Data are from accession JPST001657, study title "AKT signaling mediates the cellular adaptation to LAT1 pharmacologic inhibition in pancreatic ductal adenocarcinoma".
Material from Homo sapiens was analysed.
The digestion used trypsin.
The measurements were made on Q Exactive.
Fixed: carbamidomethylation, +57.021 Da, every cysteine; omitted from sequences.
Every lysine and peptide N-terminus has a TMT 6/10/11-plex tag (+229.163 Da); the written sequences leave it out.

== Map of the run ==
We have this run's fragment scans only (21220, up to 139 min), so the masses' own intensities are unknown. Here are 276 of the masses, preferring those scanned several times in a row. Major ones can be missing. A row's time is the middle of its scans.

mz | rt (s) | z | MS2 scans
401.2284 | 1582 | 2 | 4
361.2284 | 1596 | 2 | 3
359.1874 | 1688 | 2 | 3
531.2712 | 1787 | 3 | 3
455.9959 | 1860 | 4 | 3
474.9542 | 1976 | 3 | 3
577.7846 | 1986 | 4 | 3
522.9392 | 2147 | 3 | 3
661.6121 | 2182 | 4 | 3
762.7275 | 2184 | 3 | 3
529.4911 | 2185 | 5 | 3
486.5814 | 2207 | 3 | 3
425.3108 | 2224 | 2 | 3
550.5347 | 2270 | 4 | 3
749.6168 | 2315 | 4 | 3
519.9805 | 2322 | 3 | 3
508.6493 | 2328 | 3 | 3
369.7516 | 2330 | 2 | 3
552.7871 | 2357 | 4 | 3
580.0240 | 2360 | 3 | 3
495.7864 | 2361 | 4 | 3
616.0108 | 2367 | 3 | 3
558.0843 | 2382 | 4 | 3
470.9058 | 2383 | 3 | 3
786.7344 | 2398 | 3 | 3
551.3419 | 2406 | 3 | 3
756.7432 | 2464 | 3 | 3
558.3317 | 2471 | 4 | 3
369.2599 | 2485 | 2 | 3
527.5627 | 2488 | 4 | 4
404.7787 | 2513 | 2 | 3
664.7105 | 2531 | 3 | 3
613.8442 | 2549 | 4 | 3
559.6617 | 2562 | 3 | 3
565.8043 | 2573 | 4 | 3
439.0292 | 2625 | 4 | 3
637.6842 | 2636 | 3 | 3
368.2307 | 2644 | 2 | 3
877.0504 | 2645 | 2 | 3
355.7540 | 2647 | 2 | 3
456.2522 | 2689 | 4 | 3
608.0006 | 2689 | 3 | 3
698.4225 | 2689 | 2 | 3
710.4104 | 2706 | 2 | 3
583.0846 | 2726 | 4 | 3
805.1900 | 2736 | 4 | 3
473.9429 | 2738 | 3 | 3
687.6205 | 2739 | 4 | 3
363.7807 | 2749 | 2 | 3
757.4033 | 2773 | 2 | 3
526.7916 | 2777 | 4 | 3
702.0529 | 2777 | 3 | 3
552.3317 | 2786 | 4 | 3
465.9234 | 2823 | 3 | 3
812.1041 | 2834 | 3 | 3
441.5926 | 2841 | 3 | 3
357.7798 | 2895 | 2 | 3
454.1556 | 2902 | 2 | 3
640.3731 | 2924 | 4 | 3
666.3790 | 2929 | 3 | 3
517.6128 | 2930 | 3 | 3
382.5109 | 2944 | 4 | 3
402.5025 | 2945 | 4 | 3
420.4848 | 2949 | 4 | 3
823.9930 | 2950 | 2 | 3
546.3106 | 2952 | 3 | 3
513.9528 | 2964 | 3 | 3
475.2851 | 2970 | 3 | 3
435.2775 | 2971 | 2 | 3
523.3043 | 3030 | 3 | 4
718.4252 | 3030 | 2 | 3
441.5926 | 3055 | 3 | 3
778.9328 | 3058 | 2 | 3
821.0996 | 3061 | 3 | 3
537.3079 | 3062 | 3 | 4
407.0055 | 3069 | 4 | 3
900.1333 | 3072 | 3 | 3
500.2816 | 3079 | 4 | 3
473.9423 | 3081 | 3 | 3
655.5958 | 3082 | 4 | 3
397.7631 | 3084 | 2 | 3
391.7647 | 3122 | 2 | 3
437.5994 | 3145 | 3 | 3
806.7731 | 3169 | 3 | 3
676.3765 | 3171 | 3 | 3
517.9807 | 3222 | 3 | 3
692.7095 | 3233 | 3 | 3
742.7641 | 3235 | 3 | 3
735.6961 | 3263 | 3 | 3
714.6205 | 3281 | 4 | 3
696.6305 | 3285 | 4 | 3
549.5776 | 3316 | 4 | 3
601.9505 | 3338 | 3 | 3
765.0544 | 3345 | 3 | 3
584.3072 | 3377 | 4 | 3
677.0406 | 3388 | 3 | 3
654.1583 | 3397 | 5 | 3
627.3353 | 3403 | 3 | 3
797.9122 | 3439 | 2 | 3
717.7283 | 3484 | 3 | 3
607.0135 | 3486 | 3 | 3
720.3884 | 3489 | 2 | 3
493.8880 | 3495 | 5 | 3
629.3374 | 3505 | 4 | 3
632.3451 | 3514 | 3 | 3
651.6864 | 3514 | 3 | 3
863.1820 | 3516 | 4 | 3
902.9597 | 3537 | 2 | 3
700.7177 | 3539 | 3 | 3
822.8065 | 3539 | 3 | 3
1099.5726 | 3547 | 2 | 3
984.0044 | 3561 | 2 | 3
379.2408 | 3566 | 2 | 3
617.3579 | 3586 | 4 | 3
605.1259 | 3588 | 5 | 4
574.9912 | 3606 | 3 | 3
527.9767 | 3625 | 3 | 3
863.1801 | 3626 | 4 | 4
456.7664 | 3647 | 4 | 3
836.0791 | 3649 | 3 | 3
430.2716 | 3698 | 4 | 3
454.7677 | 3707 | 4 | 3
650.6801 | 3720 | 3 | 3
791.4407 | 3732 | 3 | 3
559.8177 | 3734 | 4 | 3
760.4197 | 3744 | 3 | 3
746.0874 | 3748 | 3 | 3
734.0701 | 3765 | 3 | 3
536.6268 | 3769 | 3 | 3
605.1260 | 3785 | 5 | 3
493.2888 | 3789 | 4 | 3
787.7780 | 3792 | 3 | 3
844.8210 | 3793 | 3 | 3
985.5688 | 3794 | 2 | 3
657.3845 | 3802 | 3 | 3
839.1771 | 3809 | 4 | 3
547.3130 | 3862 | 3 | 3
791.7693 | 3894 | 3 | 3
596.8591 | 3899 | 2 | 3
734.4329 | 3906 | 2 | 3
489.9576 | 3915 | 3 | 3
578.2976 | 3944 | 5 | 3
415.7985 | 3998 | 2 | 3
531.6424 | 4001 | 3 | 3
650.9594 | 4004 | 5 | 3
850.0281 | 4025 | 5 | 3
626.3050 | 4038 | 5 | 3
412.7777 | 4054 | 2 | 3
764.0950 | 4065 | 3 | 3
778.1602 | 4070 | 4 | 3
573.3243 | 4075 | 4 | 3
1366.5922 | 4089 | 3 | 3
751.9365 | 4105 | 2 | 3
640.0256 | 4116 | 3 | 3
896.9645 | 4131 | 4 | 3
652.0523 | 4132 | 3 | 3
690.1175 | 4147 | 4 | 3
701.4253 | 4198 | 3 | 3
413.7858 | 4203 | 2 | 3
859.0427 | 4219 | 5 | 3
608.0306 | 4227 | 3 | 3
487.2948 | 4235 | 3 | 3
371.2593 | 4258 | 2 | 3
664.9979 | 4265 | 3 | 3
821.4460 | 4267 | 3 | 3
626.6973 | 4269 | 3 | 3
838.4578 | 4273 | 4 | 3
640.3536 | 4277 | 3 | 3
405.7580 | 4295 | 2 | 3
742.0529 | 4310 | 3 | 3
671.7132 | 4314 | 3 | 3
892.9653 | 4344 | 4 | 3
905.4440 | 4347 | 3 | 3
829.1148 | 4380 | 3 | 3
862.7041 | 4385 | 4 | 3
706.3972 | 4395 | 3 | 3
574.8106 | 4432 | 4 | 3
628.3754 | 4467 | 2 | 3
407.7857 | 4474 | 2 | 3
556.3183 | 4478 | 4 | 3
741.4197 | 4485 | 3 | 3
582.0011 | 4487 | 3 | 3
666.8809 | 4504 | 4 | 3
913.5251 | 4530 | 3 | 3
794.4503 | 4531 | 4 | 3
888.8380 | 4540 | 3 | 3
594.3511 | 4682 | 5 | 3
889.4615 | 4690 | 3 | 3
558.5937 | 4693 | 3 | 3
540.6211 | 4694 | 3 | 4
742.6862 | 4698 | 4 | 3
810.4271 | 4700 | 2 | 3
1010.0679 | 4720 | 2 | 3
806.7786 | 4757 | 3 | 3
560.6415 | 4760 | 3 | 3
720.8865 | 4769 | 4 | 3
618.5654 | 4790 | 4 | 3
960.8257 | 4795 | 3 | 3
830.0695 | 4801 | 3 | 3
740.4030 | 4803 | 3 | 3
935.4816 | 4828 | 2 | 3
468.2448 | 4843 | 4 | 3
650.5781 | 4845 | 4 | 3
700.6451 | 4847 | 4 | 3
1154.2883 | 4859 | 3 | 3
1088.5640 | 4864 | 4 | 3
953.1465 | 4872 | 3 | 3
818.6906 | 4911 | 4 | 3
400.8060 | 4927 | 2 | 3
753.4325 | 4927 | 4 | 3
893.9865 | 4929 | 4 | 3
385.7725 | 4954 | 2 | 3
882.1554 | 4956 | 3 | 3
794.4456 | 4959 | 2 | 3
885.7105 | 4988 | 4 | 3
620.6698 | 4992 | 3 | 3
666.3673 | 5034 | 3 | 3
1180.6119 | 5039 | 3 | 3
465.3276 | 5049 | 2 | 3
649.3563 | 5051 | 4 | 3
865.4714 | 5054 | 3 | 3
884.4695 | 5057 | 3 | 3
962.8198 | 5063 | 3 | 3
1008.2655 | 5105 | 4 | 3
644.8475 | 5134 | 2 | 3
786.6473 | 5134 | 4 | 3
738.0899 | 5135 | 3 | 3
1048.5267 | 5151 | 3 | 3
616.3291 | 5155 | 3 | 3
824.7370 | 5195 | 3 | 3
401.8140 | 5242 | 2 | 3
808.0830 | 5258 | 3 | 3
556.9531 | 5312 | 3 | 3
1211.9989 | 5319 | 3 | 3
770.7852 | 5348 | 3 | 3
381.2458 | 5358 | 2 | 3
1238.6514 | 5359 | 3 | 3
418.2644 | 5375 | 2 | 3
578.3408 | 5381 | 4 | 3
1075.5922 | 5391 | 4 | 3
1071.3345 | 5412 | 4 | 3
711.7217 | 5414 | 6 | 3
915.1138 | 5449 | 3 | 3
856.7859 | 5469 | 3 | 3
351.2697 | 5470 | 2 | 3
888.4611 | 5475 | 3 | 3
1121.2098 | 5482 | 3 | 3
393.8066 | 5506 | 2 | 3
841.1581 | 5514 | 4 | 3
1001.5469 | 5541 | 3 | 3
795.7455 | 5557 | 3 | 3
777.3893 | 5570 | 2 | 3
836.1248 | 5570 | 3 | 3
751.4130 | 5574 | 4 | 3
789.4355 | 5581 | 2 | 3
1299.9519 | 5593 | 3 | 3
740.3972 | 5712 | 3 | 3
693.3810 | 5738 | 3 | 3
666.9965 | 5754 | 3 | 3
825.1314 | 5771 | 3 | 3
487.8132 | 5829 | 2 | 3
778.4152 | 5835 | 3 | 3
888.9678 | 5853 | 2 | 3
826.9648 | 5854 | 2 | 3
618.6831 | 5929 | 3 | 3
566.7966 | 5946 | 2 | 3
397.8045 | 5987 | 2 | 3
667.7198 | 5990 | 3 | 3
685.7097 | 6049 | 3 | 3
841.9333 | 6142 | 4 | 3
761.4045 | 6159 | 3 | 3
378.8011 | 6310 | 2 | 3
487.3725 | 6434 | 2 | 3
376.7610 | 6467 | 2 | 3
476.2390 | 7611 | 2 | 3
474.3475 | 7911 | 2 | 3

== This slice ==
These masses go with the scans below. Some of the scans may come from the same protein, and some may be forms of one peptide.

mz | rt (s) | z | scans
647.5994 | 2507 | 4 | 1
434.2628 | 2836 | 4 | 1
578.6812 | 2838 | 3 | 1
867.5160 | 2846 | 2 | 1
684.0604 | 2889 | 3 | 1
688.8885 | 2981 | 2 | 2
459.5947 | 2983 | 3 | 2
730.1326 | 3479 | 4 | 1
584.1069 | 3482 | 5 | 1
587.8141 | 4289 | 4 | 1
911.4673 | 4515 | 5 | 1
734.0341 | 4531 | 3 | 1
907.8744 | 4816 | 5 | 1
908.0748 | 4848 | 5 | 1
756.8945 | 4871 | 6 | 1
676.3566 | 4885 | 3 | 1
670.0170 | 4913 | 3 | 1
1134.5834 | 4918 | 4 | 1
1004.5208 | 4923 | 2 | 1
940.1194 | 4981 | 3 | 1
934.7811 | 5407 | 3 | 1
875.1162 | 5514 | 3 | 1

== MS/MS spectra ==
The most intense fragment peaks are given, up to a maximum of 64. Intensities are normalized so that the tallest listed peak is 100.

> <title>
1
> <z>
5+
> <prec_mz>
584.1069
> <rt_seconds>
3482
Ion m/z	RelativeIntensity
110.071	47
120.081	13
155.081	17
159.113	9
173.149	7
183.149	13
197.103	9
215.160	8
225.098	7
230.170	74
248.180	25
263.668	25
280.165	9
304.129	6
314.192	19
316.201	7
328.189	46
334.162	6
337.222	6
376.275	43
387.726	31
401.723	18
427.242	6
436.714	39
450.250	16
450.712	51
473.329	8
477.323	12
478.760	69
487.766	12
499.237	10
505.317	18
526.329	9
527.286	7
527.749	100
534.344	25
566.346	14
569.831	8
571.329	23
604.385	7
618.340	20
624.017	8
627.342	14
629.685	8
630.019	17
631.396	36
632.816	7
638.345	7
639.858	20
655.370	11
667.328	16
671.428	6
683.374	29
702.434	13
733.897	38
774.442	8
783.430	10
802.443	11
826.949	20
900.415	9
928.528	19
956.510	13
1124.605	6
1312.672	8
Fragment ions:
376.275 y(1) +K
477.323 y(2) +T
534.344 y(3) +G
631.396 y(4) +P
316.201 y(4)^2+
702.434 y(5) +A
928.528 y(7) +PE
571.329 y(9)^2+ +GR
639.858 y(10)^2+ +H
683.374 y(11)^2+ +S
733.897 y(12)^2+ +T
783.430 y(13)^2+ +V
826.949 y(14)^2+ +S
900.415 b(5)
450.712 b(5)^2+
499.237 b(6)^2+ +P
527.749 b(7)^2+ +G
632.816 b(9)^2+ +PL
526.329 b(3)-H3PO4
263.668 b(3)-H3PO4^2+
655.370 b(4)-H3PO4
328.189 b(4)-H3PO4^2+
802.443 b(5)-H3PO4
401.723 b(5)-H3PO4^2+
450.250 b(6)-H3PO4^2+
956.510 b(7)-H3PO4
478.760 b(7)-H3PO4^2+
527.286 b(8)-H3PO4^2+
627.342 b(10)-H3PO4^2+
667.328 b(10)-H2O^2+
155.081 int. PG
197.103 int. SH-CO
225.098 int. SH
110.071 Imm-H
120.081 Imm-F
230.170 tag ion
Matches:
1. RAS[Phospho]EFPGPLSVTSHGRPEAPGTK - 99%

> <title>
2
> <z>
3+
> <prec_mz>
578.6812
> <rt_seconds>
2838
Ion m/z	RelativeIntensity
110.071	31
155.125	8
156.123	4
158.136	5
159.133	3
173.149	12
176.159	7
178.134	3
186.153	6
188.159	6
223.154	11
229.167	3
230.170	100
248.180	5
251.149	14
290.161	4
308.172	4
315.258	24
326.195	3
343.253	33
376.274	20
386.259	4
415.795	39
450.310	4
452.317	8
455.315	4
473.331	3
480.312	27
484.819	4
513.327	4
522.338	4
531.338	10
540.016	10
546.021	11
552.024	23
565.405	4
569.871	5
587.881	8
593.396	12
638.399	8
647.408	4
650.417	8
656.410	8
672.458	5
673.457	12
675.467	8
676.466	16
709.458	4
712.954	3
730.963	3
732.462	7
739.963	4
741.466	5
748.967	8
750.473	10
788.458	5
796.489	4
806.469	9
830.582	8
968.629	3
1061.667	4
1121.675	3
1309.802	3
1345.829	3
Fragment ions:
376.274 y(1) +K
830.582 y(3) +PK
415.795 y(3)^2+
343.253 b(1) +I
480.312 b(2) +H
593.396 b(3) +L
650.417 b(4) +G
450.310 y(4)-H3PO4^2+
522.338 y(6)-H3PO4^2+
647.408 y(8)-H3PO4^2+
806.469 b(6)-H3PO4
315.258 a(1)
452.317 a(2)
565.405 a(3)
546.021 p-H3PO4^3+
308.172 int. HLG
110.071 Imm-H
230.170 tag ion
Matches:
1. IHLGSS[Phospho]PKK - 95%

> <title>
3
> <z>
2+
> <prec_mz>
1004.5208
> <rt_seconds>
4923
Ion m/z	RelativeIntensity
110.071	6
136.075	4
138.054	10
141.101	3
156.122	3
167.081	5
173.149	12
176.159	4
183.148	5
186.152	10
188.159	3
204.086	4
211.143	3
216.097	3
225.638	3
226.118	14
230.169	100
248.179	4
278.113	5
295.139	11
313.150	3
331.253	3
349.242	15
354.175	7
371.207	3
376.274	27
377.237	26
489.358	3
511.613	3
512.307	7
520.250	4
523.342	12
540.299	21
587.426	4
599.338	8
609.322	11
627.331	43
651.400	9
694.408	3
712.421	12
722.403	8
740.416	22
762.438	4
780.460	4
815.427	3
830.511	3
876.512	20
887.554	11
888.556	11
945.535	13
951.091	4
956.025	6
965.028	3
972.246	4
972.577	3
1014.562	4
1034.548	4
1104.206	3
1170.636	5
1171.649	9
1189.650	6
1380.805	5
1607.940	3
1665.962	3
Fragment ions:
376.274 y(1) +K
523.342 y(2) +F
651.400 y(3) +Q
876.512 y(5) +PQ
377.237 b(1) +F
540.299 b(2) +Y
627.331 b(3) +S
740.416 b(4) +L
762.438 y(4)-NH3
945.535 y(6)-H3PO4
1170.636 y(8)-H3PO4
609.322 b(3)-H2O
722.403 b(4)-H2O
1034.548 b(7)-H3PO4
349.242 a(1)
512.307 a(2)
599.338 a(3)
712.421 a(4)
183.148 int. LP-CO
211.143 int. LP
226.118 int. PQ
354.175 int. PQQ
136.075 Imm-Y
230.169 tag ion
Matches:
1. FYSLPQS[Phospho]PQQFK - 99%

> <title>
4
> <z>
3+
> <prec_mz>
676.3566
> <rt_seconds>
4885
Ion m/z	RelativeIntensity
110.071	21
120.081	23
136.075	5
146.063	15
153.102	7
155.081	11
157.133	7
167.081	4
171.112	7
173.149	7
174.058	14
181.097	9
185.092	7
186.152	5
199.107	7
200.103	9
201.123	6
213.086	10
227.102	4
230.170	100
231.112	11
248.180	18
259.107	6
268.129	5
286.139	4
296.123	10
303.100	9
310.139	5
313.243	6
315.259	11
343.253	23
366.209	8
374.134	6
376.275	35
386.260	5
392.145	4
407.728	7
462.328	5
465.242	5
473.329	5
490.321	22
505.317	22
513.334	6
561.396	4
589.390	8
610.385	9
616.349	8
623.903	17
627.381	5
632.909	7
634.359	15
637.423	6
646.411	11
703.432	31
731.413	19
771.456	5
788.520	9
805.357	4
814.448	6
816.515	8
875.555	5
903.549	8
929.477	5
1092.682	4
Fragment ions:
376.275 y(1) +K
505.317 y(2) +E
634.359 y(3) +E
731.413 y(4) +P
366.209 y(4)^2+
343.253 b(1) +I
490.321 b(2) +F
589.390 b(3) +V
646.411 b(4) +G
703.432 b(5) +G
816.515 b(6) +L
903.549 b(7) +S
616.349 y(3)-H2O
814.448 y(5)-H3PO4
407.728 y(5)-H3PO4^2+
929.477 y(6)-H3PO4
465.242 y(6)-H3PO4^2+
315.259 a(1)
462.328 a(2)
561.396 a(3)
788.520 a(6)
875.555 a(7)
167.081 int. SP-H2O
171.112 int. GL
185.092 int. SP
199.107 int. PE-CO
201.123 int. LS
213.086 int. PD
227.102 int. PE
120.081 Imm-F
230.170 tag ion
Matches:
1. IFVGGLSPDT[Phospho]PEEK - 99%

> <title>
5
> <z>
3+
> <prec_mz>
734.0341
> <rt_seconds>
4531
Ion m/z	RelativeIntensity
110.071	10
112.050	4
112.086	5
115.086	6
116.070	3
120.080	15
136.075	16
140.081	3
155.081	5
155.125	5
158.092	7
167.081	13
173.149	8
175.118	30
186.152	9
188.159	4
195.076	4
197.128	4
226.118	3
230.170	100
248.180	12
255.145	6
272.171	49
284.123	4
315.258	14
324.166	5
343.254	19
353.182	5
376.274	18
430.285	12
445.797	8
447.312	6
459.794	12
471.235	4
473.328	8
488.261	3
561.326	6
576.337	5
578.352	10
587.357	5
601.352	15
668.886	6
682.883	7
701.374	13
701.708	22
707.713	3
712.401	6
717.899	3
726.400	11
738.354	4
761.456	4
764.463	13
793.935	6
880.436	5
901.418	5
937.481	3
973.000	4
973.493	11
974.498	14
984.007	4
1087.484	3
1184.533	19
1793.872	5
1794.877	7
Fragment ions:
175.118 y(1) +R
272.171 y(2) +P
343.254 b(1) +L
430.285 b(2) +S
561.326 b(3) +M
459.794 b(4)^2+ +K
601.352 b(7)^2+ +PGE
682.883 b(8)^2+ +Y
726.400 b(9)^2+ +S
158.092 y(1)-NH3
255.145 y(2)-NH3
488.261 y(4)-H3PO4
738.354 y(6)-H3PO4
901.418 y(7)-H3PO4
1087.484 y(9)-H3PO4
1184.533 y(10)-H3PO4
880.436 y(13)-H3PO4^2+
315.258 a(1)
701.374 p-H3PO4^3+
155.081 int. PG
284.123 int. PGE
576.337 int. SMK
112.086 Imm-R-NH3
120.080 Imm-F
136.075 Imm-Y
230.170 tag ion
701.708 p-H3PO4^3+ 13C
Matches:
1. LSMKPGEYSYFS[Phospho]PR - 99%

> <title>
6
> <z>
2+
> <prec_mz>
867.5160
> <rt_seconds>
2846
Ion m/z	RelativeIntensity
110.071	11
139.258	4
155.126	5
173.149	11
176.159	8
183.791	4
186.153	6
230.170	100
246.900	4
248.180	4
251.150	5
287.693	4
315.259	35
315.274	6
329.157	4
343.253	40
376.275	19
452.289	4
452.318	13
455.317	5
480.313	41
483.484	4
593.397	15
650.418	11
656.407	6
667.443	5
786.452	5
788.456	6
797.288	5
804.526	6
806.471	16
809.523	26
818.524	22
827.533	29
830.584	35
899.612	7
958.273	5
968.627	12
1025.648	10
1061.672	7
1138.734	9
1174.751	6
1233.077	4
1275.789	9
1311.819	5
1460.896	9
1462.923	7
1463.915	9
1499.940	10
The same neutral mass as scan 2, at another charge and at about the same time. The peaks in common include that scan's b(1), b(2), b(3), b(4), y(1) and y(3).
Fragment ions:
376.275 y(1) +K
830.584 y(3) +PK
343.253 b(1) +I
480.313 b(2) +H
593.397 b(3) +L
650.418 b(4) +G
899.612 y(4)-H3PO4
806.471 b(6)-H3PO4
315.259 a(1)
452.318 a(2)
818.524 p-H3PO4^2+
251.150 int. HL
455.317 int. PK
110.071 Imm-H
230.170 tag ion
Matches:
1. IHLGSS[Phospho]PKK - 95%

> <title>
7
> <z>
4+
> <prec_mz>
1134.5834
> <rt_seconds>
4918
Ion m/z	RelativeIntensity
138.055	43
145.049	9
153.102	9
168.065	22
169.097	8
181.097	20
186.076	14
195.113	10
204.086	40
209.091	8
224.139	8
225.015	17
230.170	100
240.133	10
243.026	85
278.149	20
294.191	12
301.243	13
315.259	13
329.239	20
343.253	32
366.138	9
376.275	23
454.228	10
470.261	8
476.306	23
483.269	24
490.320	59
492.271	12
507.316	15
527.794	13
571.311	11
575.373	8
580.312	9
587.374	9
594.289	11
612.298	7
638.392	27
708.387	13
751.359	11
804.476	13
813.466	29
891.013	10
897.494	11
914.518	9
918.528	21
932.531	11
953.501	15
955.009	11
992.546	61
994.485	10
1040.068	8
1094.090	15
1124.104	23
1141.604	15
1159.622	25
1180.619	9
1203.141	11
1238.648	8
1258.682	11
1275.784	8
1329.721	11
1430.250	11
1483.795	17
Fragment ions:
376.275 y(1) +K
507.316 y(2) +M
708.387 y(4) +SN
918.528 y(6) +PL
1275.784 y(7) +K
638.392 y(7)^2+
897.494 y(13)^2+
343.253 b(1) +I
490.320 b(2) +F
587.374 b(3) +P
813.466 b(5) +PE
914.518 b(6) +T
1159.622 b(9) +SAS
1258.682 b(10) +V
1329.721 b(11) +A
1141.604 b(9)-H2O
1483.795 b(13)-H3PO4
315.259 a(1)
240.133 int. APA
454.228 int. PPSTA
230.170 tag ion
Matches:
1. IFPPETSASVAAT[Phospho]PPPSTASAPAAVNSSASADKPLSNMK - 65%
2. IFPPETSASVAATPPPS[Phospho]TASAPAAVNSSASADKPLSNMK - 5%
3. IFPPETSASVAATPPPSTAS[Phospho]APAAVNSSASADKPLSNMK - 5%
4. anything else - 25%

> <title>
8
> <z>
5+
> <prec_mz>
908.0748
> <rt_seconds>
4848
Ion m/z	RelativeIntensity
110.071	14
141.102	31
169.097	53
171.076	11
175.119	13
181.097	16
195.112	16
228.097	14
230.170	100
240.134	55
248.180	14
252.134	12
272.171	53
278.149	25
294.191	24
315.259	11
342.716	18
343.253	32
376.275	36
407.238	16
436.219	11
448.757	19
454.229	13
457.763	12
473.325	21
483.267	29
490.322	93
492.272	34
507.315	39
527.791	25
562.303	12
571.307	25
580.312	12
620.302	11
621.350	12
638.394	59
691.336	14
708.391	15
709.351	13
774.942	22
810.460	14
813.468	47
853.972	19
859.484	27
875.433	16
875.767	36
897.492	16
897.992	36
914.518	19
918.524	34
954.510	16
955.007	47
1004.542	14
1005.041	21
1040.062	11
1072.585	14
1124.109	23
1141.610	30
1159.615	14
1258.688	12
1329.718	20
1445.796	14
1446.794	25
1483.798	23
Fragment ions:
376.275 y(1) +K
507.315 y(2) +M
708.391 y(4) +SN
918.524 y(6) +PL
638.394 y(7)^2+ +K
774.942 y(10)^2+ +SAD
810.460 y(11)^2+ +A
853.972 y(12)^2+ +S
897.492 y(13)^2+ +S
955.007 y(14)^2+ +N[Deamidated]
1004.542 y(15)^2+ +V
1040.062 y(16)^2+ +A
1124.109 y(18)^2+ +PA
343.253 b(1) +I
490.322 b(2) +F
813.468 b(5) +PPE
914.518 b(6) +T
1072.585 b(8) +SA
1159.615 b(9) +S
1258.688 b(10) +V
1329.718 b(11) +A
1141.610 b(9)-H2O
1483.798 b(13)-H3PO4
315.259 a(1)
141.102 int. AP-CO
169.097 int. AP
195.112 int. PP
240.134 int. APA
454.229 int. PPSTA
230.170 tag ion
1005.041 y(15)^2+ 13C
Matches:
1. IFPPETSASVAAT[Phospho]PPPSTASAPAAVN[Deamidated]SSASADKPLSNMK - 85%
2. anything else - 15%

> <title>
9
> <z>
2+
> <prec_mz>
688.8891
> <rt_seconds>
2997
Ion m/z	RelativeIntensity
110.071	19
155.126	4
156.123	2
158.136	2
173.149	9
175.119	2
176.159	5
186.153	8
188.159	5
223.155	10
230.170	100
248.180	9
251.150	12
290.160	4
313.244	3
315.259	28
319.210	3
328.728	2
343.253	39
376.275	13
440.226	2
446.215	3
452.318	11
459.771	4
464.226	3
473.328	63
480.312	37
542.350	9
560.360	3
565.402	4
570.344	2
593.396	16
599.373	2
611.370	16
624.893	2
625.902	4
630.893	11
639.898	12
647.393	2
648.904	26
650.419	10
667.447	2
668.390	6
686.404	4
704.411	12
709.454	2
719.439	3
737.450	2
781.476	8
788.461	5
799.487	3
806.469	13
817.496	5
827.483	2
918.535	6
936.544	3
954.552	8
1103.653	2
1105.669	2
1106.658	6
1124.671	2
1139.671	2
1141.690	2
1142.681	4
Relative to scan 6, this peptide measures about 357.25 Da lighter. The peaks in common include that scan's b(1), b(2), b(3), b(4) and y(1). Shifted by that mass: that scan's y(3) to 473.328 (y(2) here).
Fragment ions:
376.275 y(1) +K
473.328 y(2) +P
343.253 b(1) +I
480.312 b(2) +H
593.396 b(3) +L
650.419 b(4) +G
737.450 b(5) +S
542.350 y(3)-H3PO4
686.404 y(5)-H3PO4
799.487 y(6)-H3PO4
440.226 y(6)-H2O^2+
936.544 y(7)-H3PO4
719.439 b(5)-H2O
806.469 b(6)-H3PO4
315.259 a(1)
452.318 a(2)
565.402 a(3)
709.454 a(5)
639.898 p-H3PO4^2+
223.155 int. HL-CO
251.150 int. HL
110.071 Imm-H
230.170 tag ion
Matches:
1. IHLGSS[Phospho]PK - 95%

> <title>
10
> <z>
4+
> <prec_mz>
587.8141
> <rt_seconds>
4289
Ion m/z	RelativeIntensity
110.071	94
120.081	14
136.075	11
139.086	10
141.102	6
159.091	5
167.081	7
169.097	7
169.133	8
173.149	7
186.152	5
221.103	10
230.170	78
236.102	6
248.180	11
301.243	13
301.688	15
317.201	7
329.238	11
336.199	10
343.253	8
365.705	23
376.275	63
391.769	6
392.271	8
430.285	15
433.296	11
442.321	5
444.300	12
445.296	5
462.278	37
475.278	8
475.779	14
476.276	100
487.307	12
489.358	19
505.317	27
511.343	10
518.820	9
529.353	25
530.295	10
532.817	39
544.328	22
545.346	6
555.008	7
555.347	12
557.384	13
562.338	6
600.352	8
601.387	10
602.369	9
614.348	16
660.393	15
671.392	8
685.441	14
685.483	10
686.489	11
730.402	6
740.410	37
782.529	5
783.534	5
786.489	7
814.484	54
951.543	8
Fragment ions:
376.275 y(1) +K
505.317 y(2) +E
602.369 y(3) +P
301.688 y(3)^2+
343.253 b(1) +L
444.300 b(2) +T
557.384 b(3) +I
685.441 b(4) +Q
814.484 b(5) +E
951.543 b(6) +H
476.276 b(6)^2+
532.817 b(7)^2+ +L
614.348 b(8)^2+ +Y
487.307 y(2)-H2O
671.392 y(4)-H3PO4
336.199 y(4)-H3PO4^2+
786.489 a(5)
141.102 int. PA-CO
169.097 int. PA
110.071 Imm-H
136.075 Imm-Y
230.170 tag ion
Matches:
1. LTIQEHLYPAPSS[Phospho]PEK - 95%

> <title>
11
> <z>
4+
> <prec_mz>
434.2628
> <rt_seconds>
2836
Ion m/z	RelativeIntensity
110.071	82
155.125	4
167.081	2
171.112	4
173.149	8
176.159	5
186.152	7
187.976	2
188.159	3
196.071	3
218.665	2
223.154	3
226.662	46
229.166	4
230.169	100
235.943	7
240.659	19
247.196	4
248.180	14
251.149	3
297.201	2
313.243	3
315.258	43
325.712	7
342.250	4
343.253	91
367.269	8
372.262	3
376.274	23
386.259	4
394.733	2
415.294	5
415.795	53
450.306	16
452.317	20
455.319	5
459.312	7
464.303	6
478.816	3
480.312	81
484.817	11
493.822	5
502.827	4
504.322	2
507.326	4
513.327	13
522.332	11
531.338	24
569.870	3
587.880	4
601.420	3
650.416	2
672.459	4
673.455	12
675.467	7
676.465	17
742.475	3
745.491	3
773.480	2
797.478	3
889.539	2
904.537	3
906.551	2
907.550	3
The same neutral mass as scan 2, in a different charge state and at about the same time. The peaks in common include scan 2's b(1), b(2), b(4), y(1) and y(3)^2+.
Fragment ions:
376.274 y(1) +K
367.269 y(2)^2+ +K
415.795 y(3)^2+ +P
343.253 b(1) +I
480.312 b(2) +H
240.659 b(2)^2+
297.201 b(3)^2+ +L
650.416 b(4) +G
325.712 b(4)^2+
450.306 y(4)-H3PO4^2+
493.822 y(5)-H3PO4^2+
522.332 y(6)-H3PO4^2+
315.258 a(1)
452.317 a(2)
171.112 int. LG
223.154 int. HL-CO
251.149 int. HL
455.319 int. PK
110.071 Imm-H
230.169 tag ion
Matches:
1. IHLGSS[Phospho]PKK - 80%
2. IHLGS[Phospho]SPKK - 15%

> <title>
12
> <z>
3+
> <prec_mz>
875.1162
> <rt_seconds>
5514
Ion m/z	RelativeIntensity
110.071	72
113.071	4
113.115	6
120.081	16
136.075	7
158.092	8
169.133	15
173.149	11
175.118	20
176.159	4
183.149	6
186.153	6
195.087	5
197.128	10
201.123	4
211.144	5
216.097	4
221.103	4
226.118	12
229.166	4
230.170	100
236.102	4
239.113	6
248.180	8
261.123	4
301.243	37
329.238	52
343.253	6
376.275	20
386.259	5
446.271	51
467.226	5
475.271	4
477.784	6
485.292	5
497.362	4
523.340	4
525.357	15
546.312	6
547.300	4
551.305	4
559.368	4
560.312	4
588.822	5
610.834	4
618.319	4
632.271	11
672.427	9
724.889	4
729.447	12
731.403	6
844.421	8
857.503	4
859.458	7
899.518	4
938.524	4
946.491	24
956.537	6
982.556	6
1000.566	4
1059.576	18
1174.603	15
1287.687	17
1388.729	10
Fragment ions:
175.118 y(1) +R
446.271 y(4) +LGT
618.319 y(6) +GD
731.403 y(7) +L
859.458 y(8) +Q
946.491 y(9) +S
1059.576 y(10) +I
1174.603 y(11) +D
1287.687 y(12) +L
1388.729 y(13) +T
329.238 b(1) +V
525.357 b(3) +PV
672.427 b(4) +F
729.447 b(5) +G
158.092 y(1)-NH3
899.518 b(7)-H3PO4
1000.566 b(8)-H3PO4
301.243 a(1)
497.362 a(3)
169.133 int. PV-CO
197.128 int. PV
201.123 int. IS
216.097 int. SQ
221.103 int. TH-H2O
239.113 int. TH
467.226 int. HTLD
110.071 Imm-H
120.081 Imm-F
230.170 tag ion
Matches:
1. VPVFGTS[Phospho]THTLDISQLGDLGTR - 45%
2. VPVFGT[Phospho]STHTLDISQLGDLGTR - 40%
3. VPVFGTST[Phospho]HTLDISQLGDLGTR - 10%

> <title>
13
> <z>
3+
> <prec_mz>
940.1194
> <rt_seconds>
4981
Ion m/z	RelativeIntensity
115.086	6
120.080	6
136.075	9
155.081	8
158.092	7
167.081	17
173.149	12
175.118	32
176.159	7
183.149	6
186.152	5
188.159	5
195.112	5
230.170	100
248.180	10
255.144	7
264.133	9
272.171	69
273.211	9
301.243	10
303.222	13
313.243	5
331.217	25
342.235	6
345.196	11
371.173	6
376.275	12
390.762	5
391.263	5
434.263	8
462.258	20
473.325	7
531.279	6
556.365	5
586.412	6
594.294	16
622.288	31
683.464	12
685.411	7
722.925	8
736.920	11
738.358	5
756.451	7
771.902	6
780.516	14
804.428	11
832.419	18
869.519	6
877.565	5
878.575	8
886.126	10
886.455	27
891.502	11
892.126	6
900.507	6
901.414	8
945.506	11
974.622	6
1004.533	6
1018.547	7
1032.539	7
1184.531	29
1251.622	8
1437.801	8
Fragment ions:
175.118 y(1) +R
272.171 y(2) +P
331.217 b(1) +T
462.258 b(2) +M
622.288 b(3) +C
832.419 b(5) +PL
945.506 b(6) +L
1032.539 b(7) +S
158.092 y(1)-NH3
255.144 y(2)-NH3
738.358 y(6)-H3PO4
901.414 y(7)-H3PO4
1184.531 y(10)-H3PO4
303.222 a(1)
434.263 a(2)
594.294 a(3)
804.428 a(5)
155.081 int. PG
371.173 int. CPL
120.080 Imm-F
136.075 Imm-Y
230.170 tag ion
Matches:
1. TMCPLLSM[Oxidation]KPGEYSYFS[Phospho]PR - 85%
2. TMCPLLSM[Oxidation]KPGEYS[Phospho]YFSPR - 10%

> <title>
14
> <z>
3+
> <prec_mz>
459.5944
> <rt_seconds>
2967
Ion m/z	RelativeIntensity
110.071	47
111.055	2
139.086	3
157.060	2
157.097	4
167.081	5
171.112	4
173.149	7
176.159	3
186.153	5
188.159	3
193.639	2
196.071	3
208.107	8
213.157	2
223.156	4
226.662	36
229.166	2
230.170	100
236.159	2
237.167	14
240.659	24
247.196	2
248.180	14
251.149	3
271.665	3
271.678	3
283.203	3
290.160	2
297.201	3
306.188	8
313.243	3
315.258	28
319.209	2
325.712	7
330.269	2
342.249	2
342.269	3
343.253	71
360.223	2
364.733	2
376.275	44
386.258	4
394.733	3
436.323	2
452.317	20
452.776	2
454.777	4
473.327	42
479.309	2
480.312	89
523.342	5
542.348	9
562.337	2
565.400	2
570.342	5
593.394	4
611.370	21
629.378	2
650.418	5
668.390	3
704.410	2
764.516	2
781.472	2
Same neutral mass as scan 9, at another charge. Shared peaks include that scan's b(1), b(2), b(3), b(4), y(1) and y(2).
Fragment ions:
376.275 y(1) +K
473.327 y(2) +P
237.167 y(2)^2+
343.253 b(1) +I
480.312 b(2) +H
240.659 b(2)^2+
593.394 b(3) +L
297.201 b(3)^2+
650.418 b(4) +G
325.712 b(4)^2+
542.348 y(3)-H3PO4
271.678 y(3)-H3PO4^2+
629.378 y(4)-H3PO4
360.223 b(5)-H2O^2+
315.258 a(1)
452.317 a(2)
565.400 a(3)
171.112 int. LG
223.156 int. HL-CO
251.149 int. HL
110.071 Imm-H
230.170 tag ion
Matches:
1. IHLGSS[Phospho]PK - 85%
2. IHLGS[Phospho]SPK - 10%

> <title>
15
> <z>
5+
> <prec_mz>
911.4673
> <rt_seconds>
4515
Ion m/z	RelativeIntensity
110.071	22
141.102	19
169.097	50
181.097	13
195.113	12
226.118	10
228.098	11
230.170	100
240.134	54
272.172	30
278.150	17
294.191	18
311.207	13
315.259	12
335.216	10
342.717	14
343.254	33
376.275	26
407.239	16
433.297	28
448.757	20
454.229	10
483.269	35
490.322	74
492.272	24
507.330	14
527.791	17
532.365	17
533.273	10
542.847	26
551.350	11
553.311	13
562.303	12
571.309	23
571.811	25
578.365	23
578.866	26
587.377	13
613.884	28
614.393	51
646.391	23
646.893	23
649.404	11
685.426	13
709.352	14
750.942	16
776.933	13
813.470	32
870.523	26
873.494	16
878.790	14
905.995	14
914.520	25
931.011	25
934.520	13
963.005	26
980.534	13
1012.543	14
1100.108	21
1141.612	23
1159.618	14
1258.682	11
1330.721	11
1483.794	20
Fragment ions:
376.275 y(1) +K
934.520 y(6)
646.391 y(7)^2+ +K
963.005 y(14)^2+
1012.543 y(15)^2+ +V
343.254 b(1) +I
490.322 b(2) +F
587.377 b(3) +P
813.470 b(5) +PE
914.520 b(6) +T
1159.618 b(9) +SAS
1258.682 b(10) +V
870.523 y(6)-CH4SO
614.393 y(7)-CH4SO^2+
931.011 y(14)-CH4SO^2+
980.534 y(15)-CH4SO^2+
1141.612 b(9)-H2O
1483.794 b(13)-H3PO4
315.259 a(1)
240.134 int. APA
454.229 int. PPSTA
230.170 tag ion
646.893 y(7)^2+ 13C
Matches:
1. IFPPETSASVAAT[Phospho]PPPSTASAPAAVN[Deamidated]SSASADKPLSNM[Oxidation]K at M+1 - 80%
2. anything else - 20%

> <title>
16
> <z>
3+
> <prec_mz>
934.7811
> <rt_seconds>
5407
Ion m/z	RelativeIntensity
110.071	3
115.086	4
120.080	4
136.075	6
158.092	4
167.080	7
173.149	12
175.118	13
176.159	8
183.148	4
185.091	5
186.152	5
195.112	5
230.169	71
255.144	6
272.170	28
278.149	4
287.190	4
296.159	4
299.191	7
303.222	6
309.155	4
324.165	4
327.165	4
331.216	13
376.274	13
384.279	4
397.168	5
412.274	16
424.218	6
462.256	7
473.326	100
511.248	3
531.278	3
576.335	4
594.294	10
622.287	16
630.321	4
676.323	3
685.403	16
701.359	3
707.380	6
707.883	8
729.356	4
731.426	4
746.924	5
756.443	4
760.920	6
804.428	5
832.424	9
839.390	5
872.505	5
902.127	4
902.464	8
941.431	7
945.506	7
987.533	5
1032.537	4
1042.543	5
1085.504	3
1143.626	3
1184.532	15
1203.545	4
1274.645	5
Against scan 13, the neutral mass is about 16.01 Da lighter. The peaks in common include scan 13's b(1), b(2), b(3), b(5), b(6), b(7), y(1) and y(2).
Fragment ions:
175.118 y(1) +R
272.170 y(2) +P
331.216 b(1) +T
462.256 b(2) +M
622.287 b(3) +C
832.424 b(5) +PL
945.506 b(6) +L
1032.537 b(7) +S
760.920 b(9)^2+ +MK
158.092 y(1)-NH3
255.144 y(2)-NH3
1184.532 y(10)-H3PO4
303.222 a(1)
594.294 a(3)
804.428 a(5)
902.127 p-H3PO4^3+
576.335 int. SMK
120.080 Imm-F
136.075 Imm-Y
230.169 tag ion
902.464 p-H3PO4^3+ 13C
Matches:
1. TMCPLLSMKPGEYSYFS[Phospho]PR - 65%
2. TMCPLLSMKPGEYS[Phospho]YFSPR - 25%

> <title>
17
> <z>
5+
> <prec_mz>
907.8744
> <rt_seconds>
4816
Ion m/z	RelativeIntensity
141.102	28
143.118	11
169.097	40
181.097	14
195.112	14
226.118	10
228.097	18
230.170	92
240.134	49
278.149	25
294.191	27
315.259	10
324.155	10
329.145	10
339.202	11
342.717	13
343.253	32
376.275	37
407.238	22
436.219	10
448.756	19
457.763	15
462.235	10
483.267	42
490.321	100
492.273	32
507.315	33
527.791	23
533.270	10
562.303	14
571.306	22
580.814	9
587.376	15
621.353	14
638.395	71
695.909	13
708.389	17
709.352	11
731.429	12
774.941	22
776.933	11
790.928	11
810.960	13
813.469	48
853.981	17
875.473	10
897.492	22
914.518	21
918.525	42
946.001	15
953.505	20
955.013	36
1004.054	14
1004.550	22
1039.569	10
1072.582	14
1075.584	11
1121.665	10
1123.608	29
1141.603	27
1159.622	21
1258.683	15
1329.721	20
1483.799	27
Relative to scan 8, the neutral mass is about 1.00 Da lighter. The peaks in common include that scan's y(1), y(2), y(4), y(6), y(7)^2+, y(10)^2+, y(12)^2+ and y(13)^2+. Shifted by that mass, divided by the ion's charge: that scan's y(15)^2+ to 1004.054, y(16)^2+ to 1039.569, y(18)^2+ to 1123.608.
Fragment ions:
376.275 y(1) +K
507.315 y(2) +M
621.353 y(3) +N
708.389 y(4) +S
918.525 y(6) +PL
638.395 y(7)^2+ +K
695.909 y(8)^2+ +D
731.429 y(9)^2+ +A
774.941 y(10)^2+ +S
853.981 y(12)^2+ +SA
897.492 y(13)^2+ +S
1004.054 y(15)^2+ +VN
1039.569 y(16)^2+ +A
1123.608 y(18)^2+ +PA
343.253 b(1) +I
490.321 b(2) +F
587.376 b(3) +P
813.469 b(5) +PE
914.518 b(6) +T
1072.582 b(8) +SA
1159.622 b(9) +S
1258.683 b(10) +V
1329.721 b(11) +A
946.001 y(14)-NH3^2+
1141.603 b(9)-H2O
1483.799 b(13)-H3PO4
315.259 a(1)
141.102 int. AP-CO
169.097 int. AP
195.112 int. PP
240.134 int. APA
324.155 int. PPE
339.202 int. PAAV
230.170 tag ion
1004.550 y(15)^2+ 13C
Matches:
1. IFPPETSASVAAT[Phospho]PPPSTASAPAAVNSSASADKPLSNMK - 90%

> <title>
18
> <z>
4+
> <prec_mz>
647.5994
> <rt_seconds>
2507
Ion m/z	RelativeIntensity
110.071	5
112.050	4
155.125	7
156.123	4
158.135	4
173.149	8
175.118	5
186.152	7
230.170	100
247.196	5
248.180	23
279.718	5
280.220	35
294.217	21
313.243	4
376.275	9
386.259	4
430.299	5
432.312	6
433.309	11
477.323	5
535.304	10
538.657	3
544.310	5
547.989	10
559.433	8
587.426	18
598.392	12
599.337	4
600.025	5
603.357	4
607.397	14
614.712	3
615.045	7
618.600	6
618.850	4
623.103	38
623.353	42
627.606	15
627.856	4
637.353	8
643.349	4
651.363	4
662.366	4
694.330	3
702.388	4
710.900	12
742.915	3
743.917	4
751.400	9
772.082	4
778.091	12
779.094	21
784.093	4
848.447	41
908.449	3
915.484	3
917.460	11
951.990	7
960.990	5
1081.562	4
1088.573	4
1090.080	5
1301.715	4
Fragment ions:
376.275 y(1) +K
477.323 y(2) +T
637.353 y(3) +C
751.400 y(4) +N
848.447 y(5) +P
603.357 y(6)^2+ +K
710.900 y(8)^2+ +QS
587.426 b(1) +K
294.217 b(1)^2+
386.259 b(3)^2+ +PS
702.388 y(8)-NH3^2+
951.990 y(14)-H3PO4^2+
535.304 b(7)-H3PO4^2+
599.337 b(8)-H3PO4^2+
559.433 a(1)
623.103 p-H3PO4^4+
230.170 tag ion
623.353 p-H3PO4^4+ 13C
Matches:
1. KPSGS[Phospho]GDQSKPNCTK - 85%
2. KPS[Phospho]GSGDQSKPNCTK - 10%

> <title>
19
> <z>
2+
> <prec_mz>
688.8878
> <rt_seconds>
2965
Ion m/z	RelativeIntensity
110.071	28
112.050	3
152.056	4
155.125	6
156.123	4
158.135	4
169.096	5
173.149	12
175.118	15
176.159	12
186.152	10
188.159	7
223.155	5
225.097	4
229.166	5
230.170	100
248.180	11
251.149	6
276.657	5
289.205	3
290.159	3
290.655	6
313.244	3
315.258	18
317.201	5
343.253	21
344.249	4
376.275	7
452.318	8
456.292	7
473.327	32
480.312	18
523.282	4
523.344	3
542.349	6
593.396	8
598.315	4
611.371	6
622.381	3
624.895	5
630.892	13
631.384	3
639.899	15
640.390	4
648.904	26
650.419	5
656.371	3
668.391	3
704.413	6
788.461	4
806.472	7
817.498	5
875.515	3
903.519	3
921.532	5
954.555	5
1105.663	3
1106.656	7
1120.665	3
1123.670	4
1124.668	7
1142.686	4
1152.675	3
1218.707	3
The same neutral mass as scan 14, at another charge and at about the same time. Recurring here: that scan's b(1), b(2), b(3), b(4), y(1) and y(2).
Fragment ions:
376.275 y(1) +K
473.327 y(2) +P
343.253 b(1) +I
480.312 b(2) +H
593.396 b(3) +L
650.419 b(4) +G
542.349 y(3)-H3PO4
806.472 b(6)-H3PO4
903.519 b(7)-H3PO4
315.258 a(1)
452.318 a(2)
639.899 p-H3PO4^2+
110.071 Imm-H
230.170 tag ion
Matches:
1. IHLGSS[Phospho]PK - 95%
2. IHLGS[Phospho]SPK - 5%

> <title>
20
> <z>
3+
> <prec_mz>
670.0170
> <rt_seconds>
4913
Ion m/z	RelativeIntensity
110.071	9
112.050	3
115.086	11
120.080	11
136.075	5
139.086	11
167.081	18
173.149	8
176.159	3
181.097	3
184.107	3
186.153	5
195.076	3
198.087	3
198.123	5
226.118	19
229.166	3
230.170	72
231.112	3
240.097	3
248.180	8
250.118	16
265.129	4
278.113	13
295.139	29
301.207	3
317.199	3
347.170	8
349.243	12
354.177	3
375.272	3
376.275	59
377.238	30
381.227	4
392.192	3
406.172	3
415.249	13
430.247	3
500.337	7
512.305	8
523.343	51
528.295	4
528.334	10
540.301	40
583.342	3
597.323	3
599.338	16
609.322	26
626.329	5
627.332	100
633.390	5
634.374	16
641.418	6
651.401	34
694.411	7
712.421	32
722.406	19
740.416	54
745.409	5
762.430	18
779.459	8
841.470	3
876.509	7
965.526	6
The same neutral mass as scan 3, at another charge and at about the same time. The peaks in common include scan 3's b(1), b(2), b(3), b(4), y(1), y(2), y(3) and y(5).
Fragment ions:
376.275 y(1) +K
523.343 y(2) +F
651.401 y(3) +Q
779.459 y(4) +Q
876.509 y(5) +P
377.238 b(1) +F
540.301 b(2) +Y
627.332 b(3) +S
740.416 b(4) +L
965.526 b(6) +PQ
633.390 y(3)-H2O
634.374 y(3)-NH3
762.430 y(4)-NH3
430.247 y(5)-NH3^2+
609.322 b(3)-H2O
722.406 b(4)-H2O
349.243 a(1)
512.305 a(2)
599.338 a(3)
712.421 a(4)
198.123 int. PQ-CO
226.118 int. PQ
354.177 int. PQQ
120.080 Imm-F
136.075 Imm-Y
230.170 tag ion
Matches:
1. FYSLPQS[Phospho]PQQFK - 99%

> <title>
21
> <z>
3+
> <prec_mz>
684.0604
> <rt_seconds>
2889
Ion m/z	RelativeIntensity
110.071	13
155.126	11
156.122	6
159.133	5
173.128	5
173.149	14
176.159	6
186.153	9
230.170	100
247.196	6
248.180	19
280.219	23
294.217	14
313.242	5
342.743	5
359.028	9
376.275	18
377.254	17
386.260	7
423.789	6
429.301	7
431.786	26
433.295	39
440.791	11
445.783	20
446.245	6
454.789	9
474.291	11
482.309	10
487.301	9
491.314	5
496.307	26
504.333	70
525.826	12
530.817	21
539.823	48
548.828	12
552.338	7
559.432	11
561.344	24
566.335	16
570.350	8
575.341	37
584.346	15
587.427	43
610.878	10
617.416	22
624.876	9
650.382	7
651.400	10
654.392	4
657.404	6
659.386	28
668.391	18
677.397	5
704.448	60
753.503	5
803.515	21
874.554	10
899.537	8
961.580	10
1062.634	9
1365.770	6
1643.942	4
Fragment ions:
376.275 y(1) +K
433.295 y(2) +G
504.333 y(3) +A
617.416 y(4) +I
704.448 y(5) +S
803.515 y(6) +V
874.554 y(7) +A
961.580 y(8) +S
1062.634 y(9) +T
587.427 b(1) +K
294.217 b(1)^2+
342.743 b(2)^2+ +P
1365.770 y(12)-H3PO4
753.503 b(3)-H3PO4
377.254 b(3)-H3PO4^2+
445.783 b(4)-H3PO4^2+
496.307 b(5)-H3PO4^2+
539.823 b(6)-H3PO4^2+
575.341 b(7)-H3PO4^2+
624.876 b(8)-H3PO4^2+
668.391 b(9)-H3PO4^2+
559.432 a(1)
651.400 p-H3PO4^3+
110.071 Imm-H
230.170 tag ion
Matches:
1. KPS[Phospho]HTSAVSIAGK - 98%

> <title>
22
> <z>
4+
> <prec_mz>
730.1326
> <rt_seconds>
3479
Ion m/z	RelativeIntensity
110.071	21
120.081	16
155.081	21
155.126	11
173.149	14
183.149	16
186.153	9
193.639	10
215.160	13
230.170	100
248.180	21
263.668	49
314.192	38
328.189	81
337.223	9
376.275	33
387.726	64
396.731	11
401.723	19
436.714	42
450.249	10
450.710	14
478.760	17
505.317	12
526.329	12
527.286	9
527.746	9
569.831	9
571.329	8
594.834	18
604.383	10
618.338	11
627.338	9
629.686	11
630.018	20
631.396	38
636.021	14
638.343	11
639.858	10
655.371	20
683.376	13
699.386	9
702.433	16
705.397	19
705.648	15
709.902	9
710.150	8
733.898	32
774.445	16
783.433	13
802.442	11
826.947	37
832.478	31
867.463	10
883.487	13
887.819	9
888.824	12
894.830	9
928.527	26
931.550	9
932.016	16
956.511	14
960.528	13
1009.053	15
Fragment ions:
376.275 y(1) +K
631.396 y(4) +PGT
702.433 y(5) +A
928.527 y(7) +PE
571.329 y(9)^2+ +GR
639.858 y(10)^2+ +H
683.376 y(11)^2+ +S
733.898 y(12)^2+ +T
783.433 y(13)^2+ +V
826.947 y(14)^2+ +S
883.487 y(15)^2+ +L
932.016 y(16)^2+ +P
960.528 y(17)^2+ +G
1009.053 y(18)^2+ +P
193.639 b(1)^2+ +R
450.710 b(5)^2+
527.746 b(7)^2+ +PG
526.329 b(3)-H3PO4
263.668 b(3)-H3PO4^2+
655.371 b(4)-H3PO4
328.189 b(4)-H3PO4^2+
802.442 b(5)-H3PO4
401.723 b(5)-H3PO4^2+
450.249 b(6)-H3PO4^2+
956.511 b(7)-H3PO4
478.760 b(7)-H3PO4^2+
527.286 b(8)-H3PO4^2+
627.338 b(10)-H3PO4^2+
155.081 int. PG
110.071 Imm-H
120.081 Imm-F
230.170 tag ion
Matches:
1. RAS[Phospho]EFPGPLSVTSHGRPEAPGTK at M+1 - 99%

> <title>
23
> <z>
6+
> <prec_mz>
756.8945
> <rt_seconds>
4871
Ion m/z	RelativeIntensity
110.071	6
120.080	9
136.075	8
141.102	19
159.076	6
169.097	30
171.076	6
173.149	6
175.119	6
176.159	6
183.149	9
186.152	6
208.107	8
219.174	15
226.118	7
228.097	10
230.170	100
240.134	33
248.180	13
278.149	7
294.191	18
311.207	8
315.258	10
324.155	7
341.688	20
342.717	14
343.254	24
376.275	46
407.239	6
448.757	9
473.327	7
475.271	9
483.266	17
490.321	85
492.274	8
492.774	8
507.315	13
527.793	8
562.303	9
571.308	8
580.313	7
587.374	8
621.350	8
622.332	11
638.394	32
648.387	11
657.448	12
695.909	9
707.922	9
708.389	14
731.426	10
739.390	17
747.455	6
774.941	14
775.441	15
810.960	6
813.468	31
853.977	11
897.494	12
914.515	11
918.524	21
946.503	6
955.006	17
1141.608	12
Fragment ions:
376.275 y(1) +K
507.315 y(2) +M
708.389 y(4) +SN
918.524 y(6) +PL
638.394 y(7)^2+ +K
695.909 y(8)^2+ +D
731.426 y(9)^2+ +A
774.941 y(10)^2+ +S
853.977 y(12)^2+ +SA
897.494 y(13)^2+ +S
343.254 b(1) +I
490.321 b(2) +F
587.374 b(3) +P
813.468 b(5) +PE
914.515 b(6) +T
1141.608 b(9)-H3PO4
315.258 a(1)
240.134 int. APA
324.155 int. PPE
120.080 Imm-F
230.170 tag ion
775.441 y(10)^2+ 13C
Matches:
1. IFPPETS[Phospho]ASVAATPPPSTASAPAAVNSSASADKPLSNMK at M+1 - 65%
2. IFPPET[Phospho]SASVAATPPPSTASAPAAVNSSASADKPLSNMK at M+1 - 15%
3. IFPPETSASVAAT[Phospho]PPPSTASAPAAVN[Deamidated]SSASADKPLSNMK - 5%
4. anything else - 15%

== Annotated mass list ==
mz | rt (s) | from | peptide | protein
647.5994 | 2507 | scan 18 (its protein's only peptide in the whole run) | KPSGS[Phospho]GDQSKPNCTK (site uncertain) | DNAJB14 (rests on one peptide)
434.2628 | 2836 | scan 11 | IHLGSS[Phospho]PKK (site uncertain) | DSN1
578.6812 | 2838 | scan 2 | IHLGSS[Phospho]PKK | DSN1
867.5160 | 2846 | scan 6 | IHLGSS[Phospho]PKK | DSN1
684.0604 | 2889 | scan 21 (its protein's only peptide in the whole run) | KPS[Phospho]HTSAVSIAGK | EML4 (rests on one peptide)
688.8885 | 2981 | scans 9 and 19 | IHLGSS[Phospho]PK | DSN1
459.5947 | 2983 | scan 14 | IHLGSS[Phospho]PK (site uncertain) | DSN1
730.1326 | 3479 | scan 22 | RAS[Phospho]EFPGPLSVTSHGRPEAPGTK at M+1 | FAM171A1
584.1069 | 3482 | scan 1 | RAS[Phospho]EFPGPLSVTSHGRPEAPGTK | FAM171A1
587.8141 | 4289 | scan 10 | LTIQEHLYPAPSS[Phospho]PEK | FAM171A1
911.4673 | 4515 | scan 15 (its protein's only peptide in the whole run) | IFPPETSASVAAT[Phospho]PPPSTASAPAAVN[Deamidated]SSASADKPLSNM[Oxidation]K at M+1 (uncertain) | PARP1, if the peptide is right (rests on one peptide)
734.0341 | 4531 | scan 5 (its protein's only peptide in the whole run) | LSMKPGEYSYFS[Phospho]PR | NCAPH (rests on one peptide)
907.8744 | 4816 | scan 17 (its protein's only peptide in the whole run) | IFPPETSASVAAT[Phospho]PPPSTASAPAAVNSSASADKPLSNMK | PARP1 (rests on one peptide)
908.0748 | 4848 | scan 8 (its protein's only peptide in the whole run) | IFPPETSASVAAT[Phospho]PPPSTASAPAAVN[Deamidated]SSASADKPLSNMK | PARP1 (rests on one peptide)
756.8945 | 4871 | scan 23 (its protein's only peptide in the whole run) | IFPPETS[Phospho]ASVAATPPPSTASAPAAVNSSASADKPLSNMK at M+1 (modification uncertain) | PARP1 (rests on one peptide)
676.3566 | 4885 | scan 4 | IFVGGLSPDT[Phospho]PEEK | HNRNPD
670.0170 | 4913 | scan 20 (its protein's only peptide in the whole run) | FYSLPQS[Phospho]PQQFK | DARS2 (rests on one peptide)
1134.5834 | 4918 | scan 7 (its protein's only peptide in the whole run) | IFPPETSASVAAT[Phospho]PPPSTASAPAAVNSSASADKPLSNMK (uncertain) | PARP1, if the peptide is right (rests on one peptide)
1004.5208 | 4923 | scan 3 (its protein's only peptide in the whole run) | FYSLPQS[Phospho]PQQFK | DARS2 (rests on one peptide)
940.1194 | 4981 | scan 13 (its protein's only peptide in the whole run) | TMCPLLSM[Oxidation]KPGEYSYFS[Phospho]PR (site uncertain) | NCAPH (rests on one peptide)
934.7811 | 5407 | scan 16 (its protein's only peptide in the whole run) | TMCPLLSMKPGEYSYFS[Phospho]PR (site uncertain) | NCAPH (rests on one peptide)
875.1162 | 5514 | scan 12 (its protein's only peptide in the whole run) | VPVFGTS[Phospho]THTLDISQLGDLGTR (site uncertain) | EFR3A (rests on one peptide)

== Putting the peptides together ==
- Scans 1, 10 and 22: 2 peptides of Protein FAM171A1 (FAM171A1, Q5VUB5). These scans cover residues 369-391 and 513-528 of its 890 residues.
- Scans 2, 6, 9, 11, 14 and 19: 2 peptides of Kinetochore-associated protein DSN1 homolog (DSN1, Q9H410). These scans cover residues 53-61 of its 356 residues.
- Scans 5, 13 and 16: 2 peptides of Condensin complex subunit 2 (NCAPH, Q15003). These scans cover residues 416-434 of its 741 residues.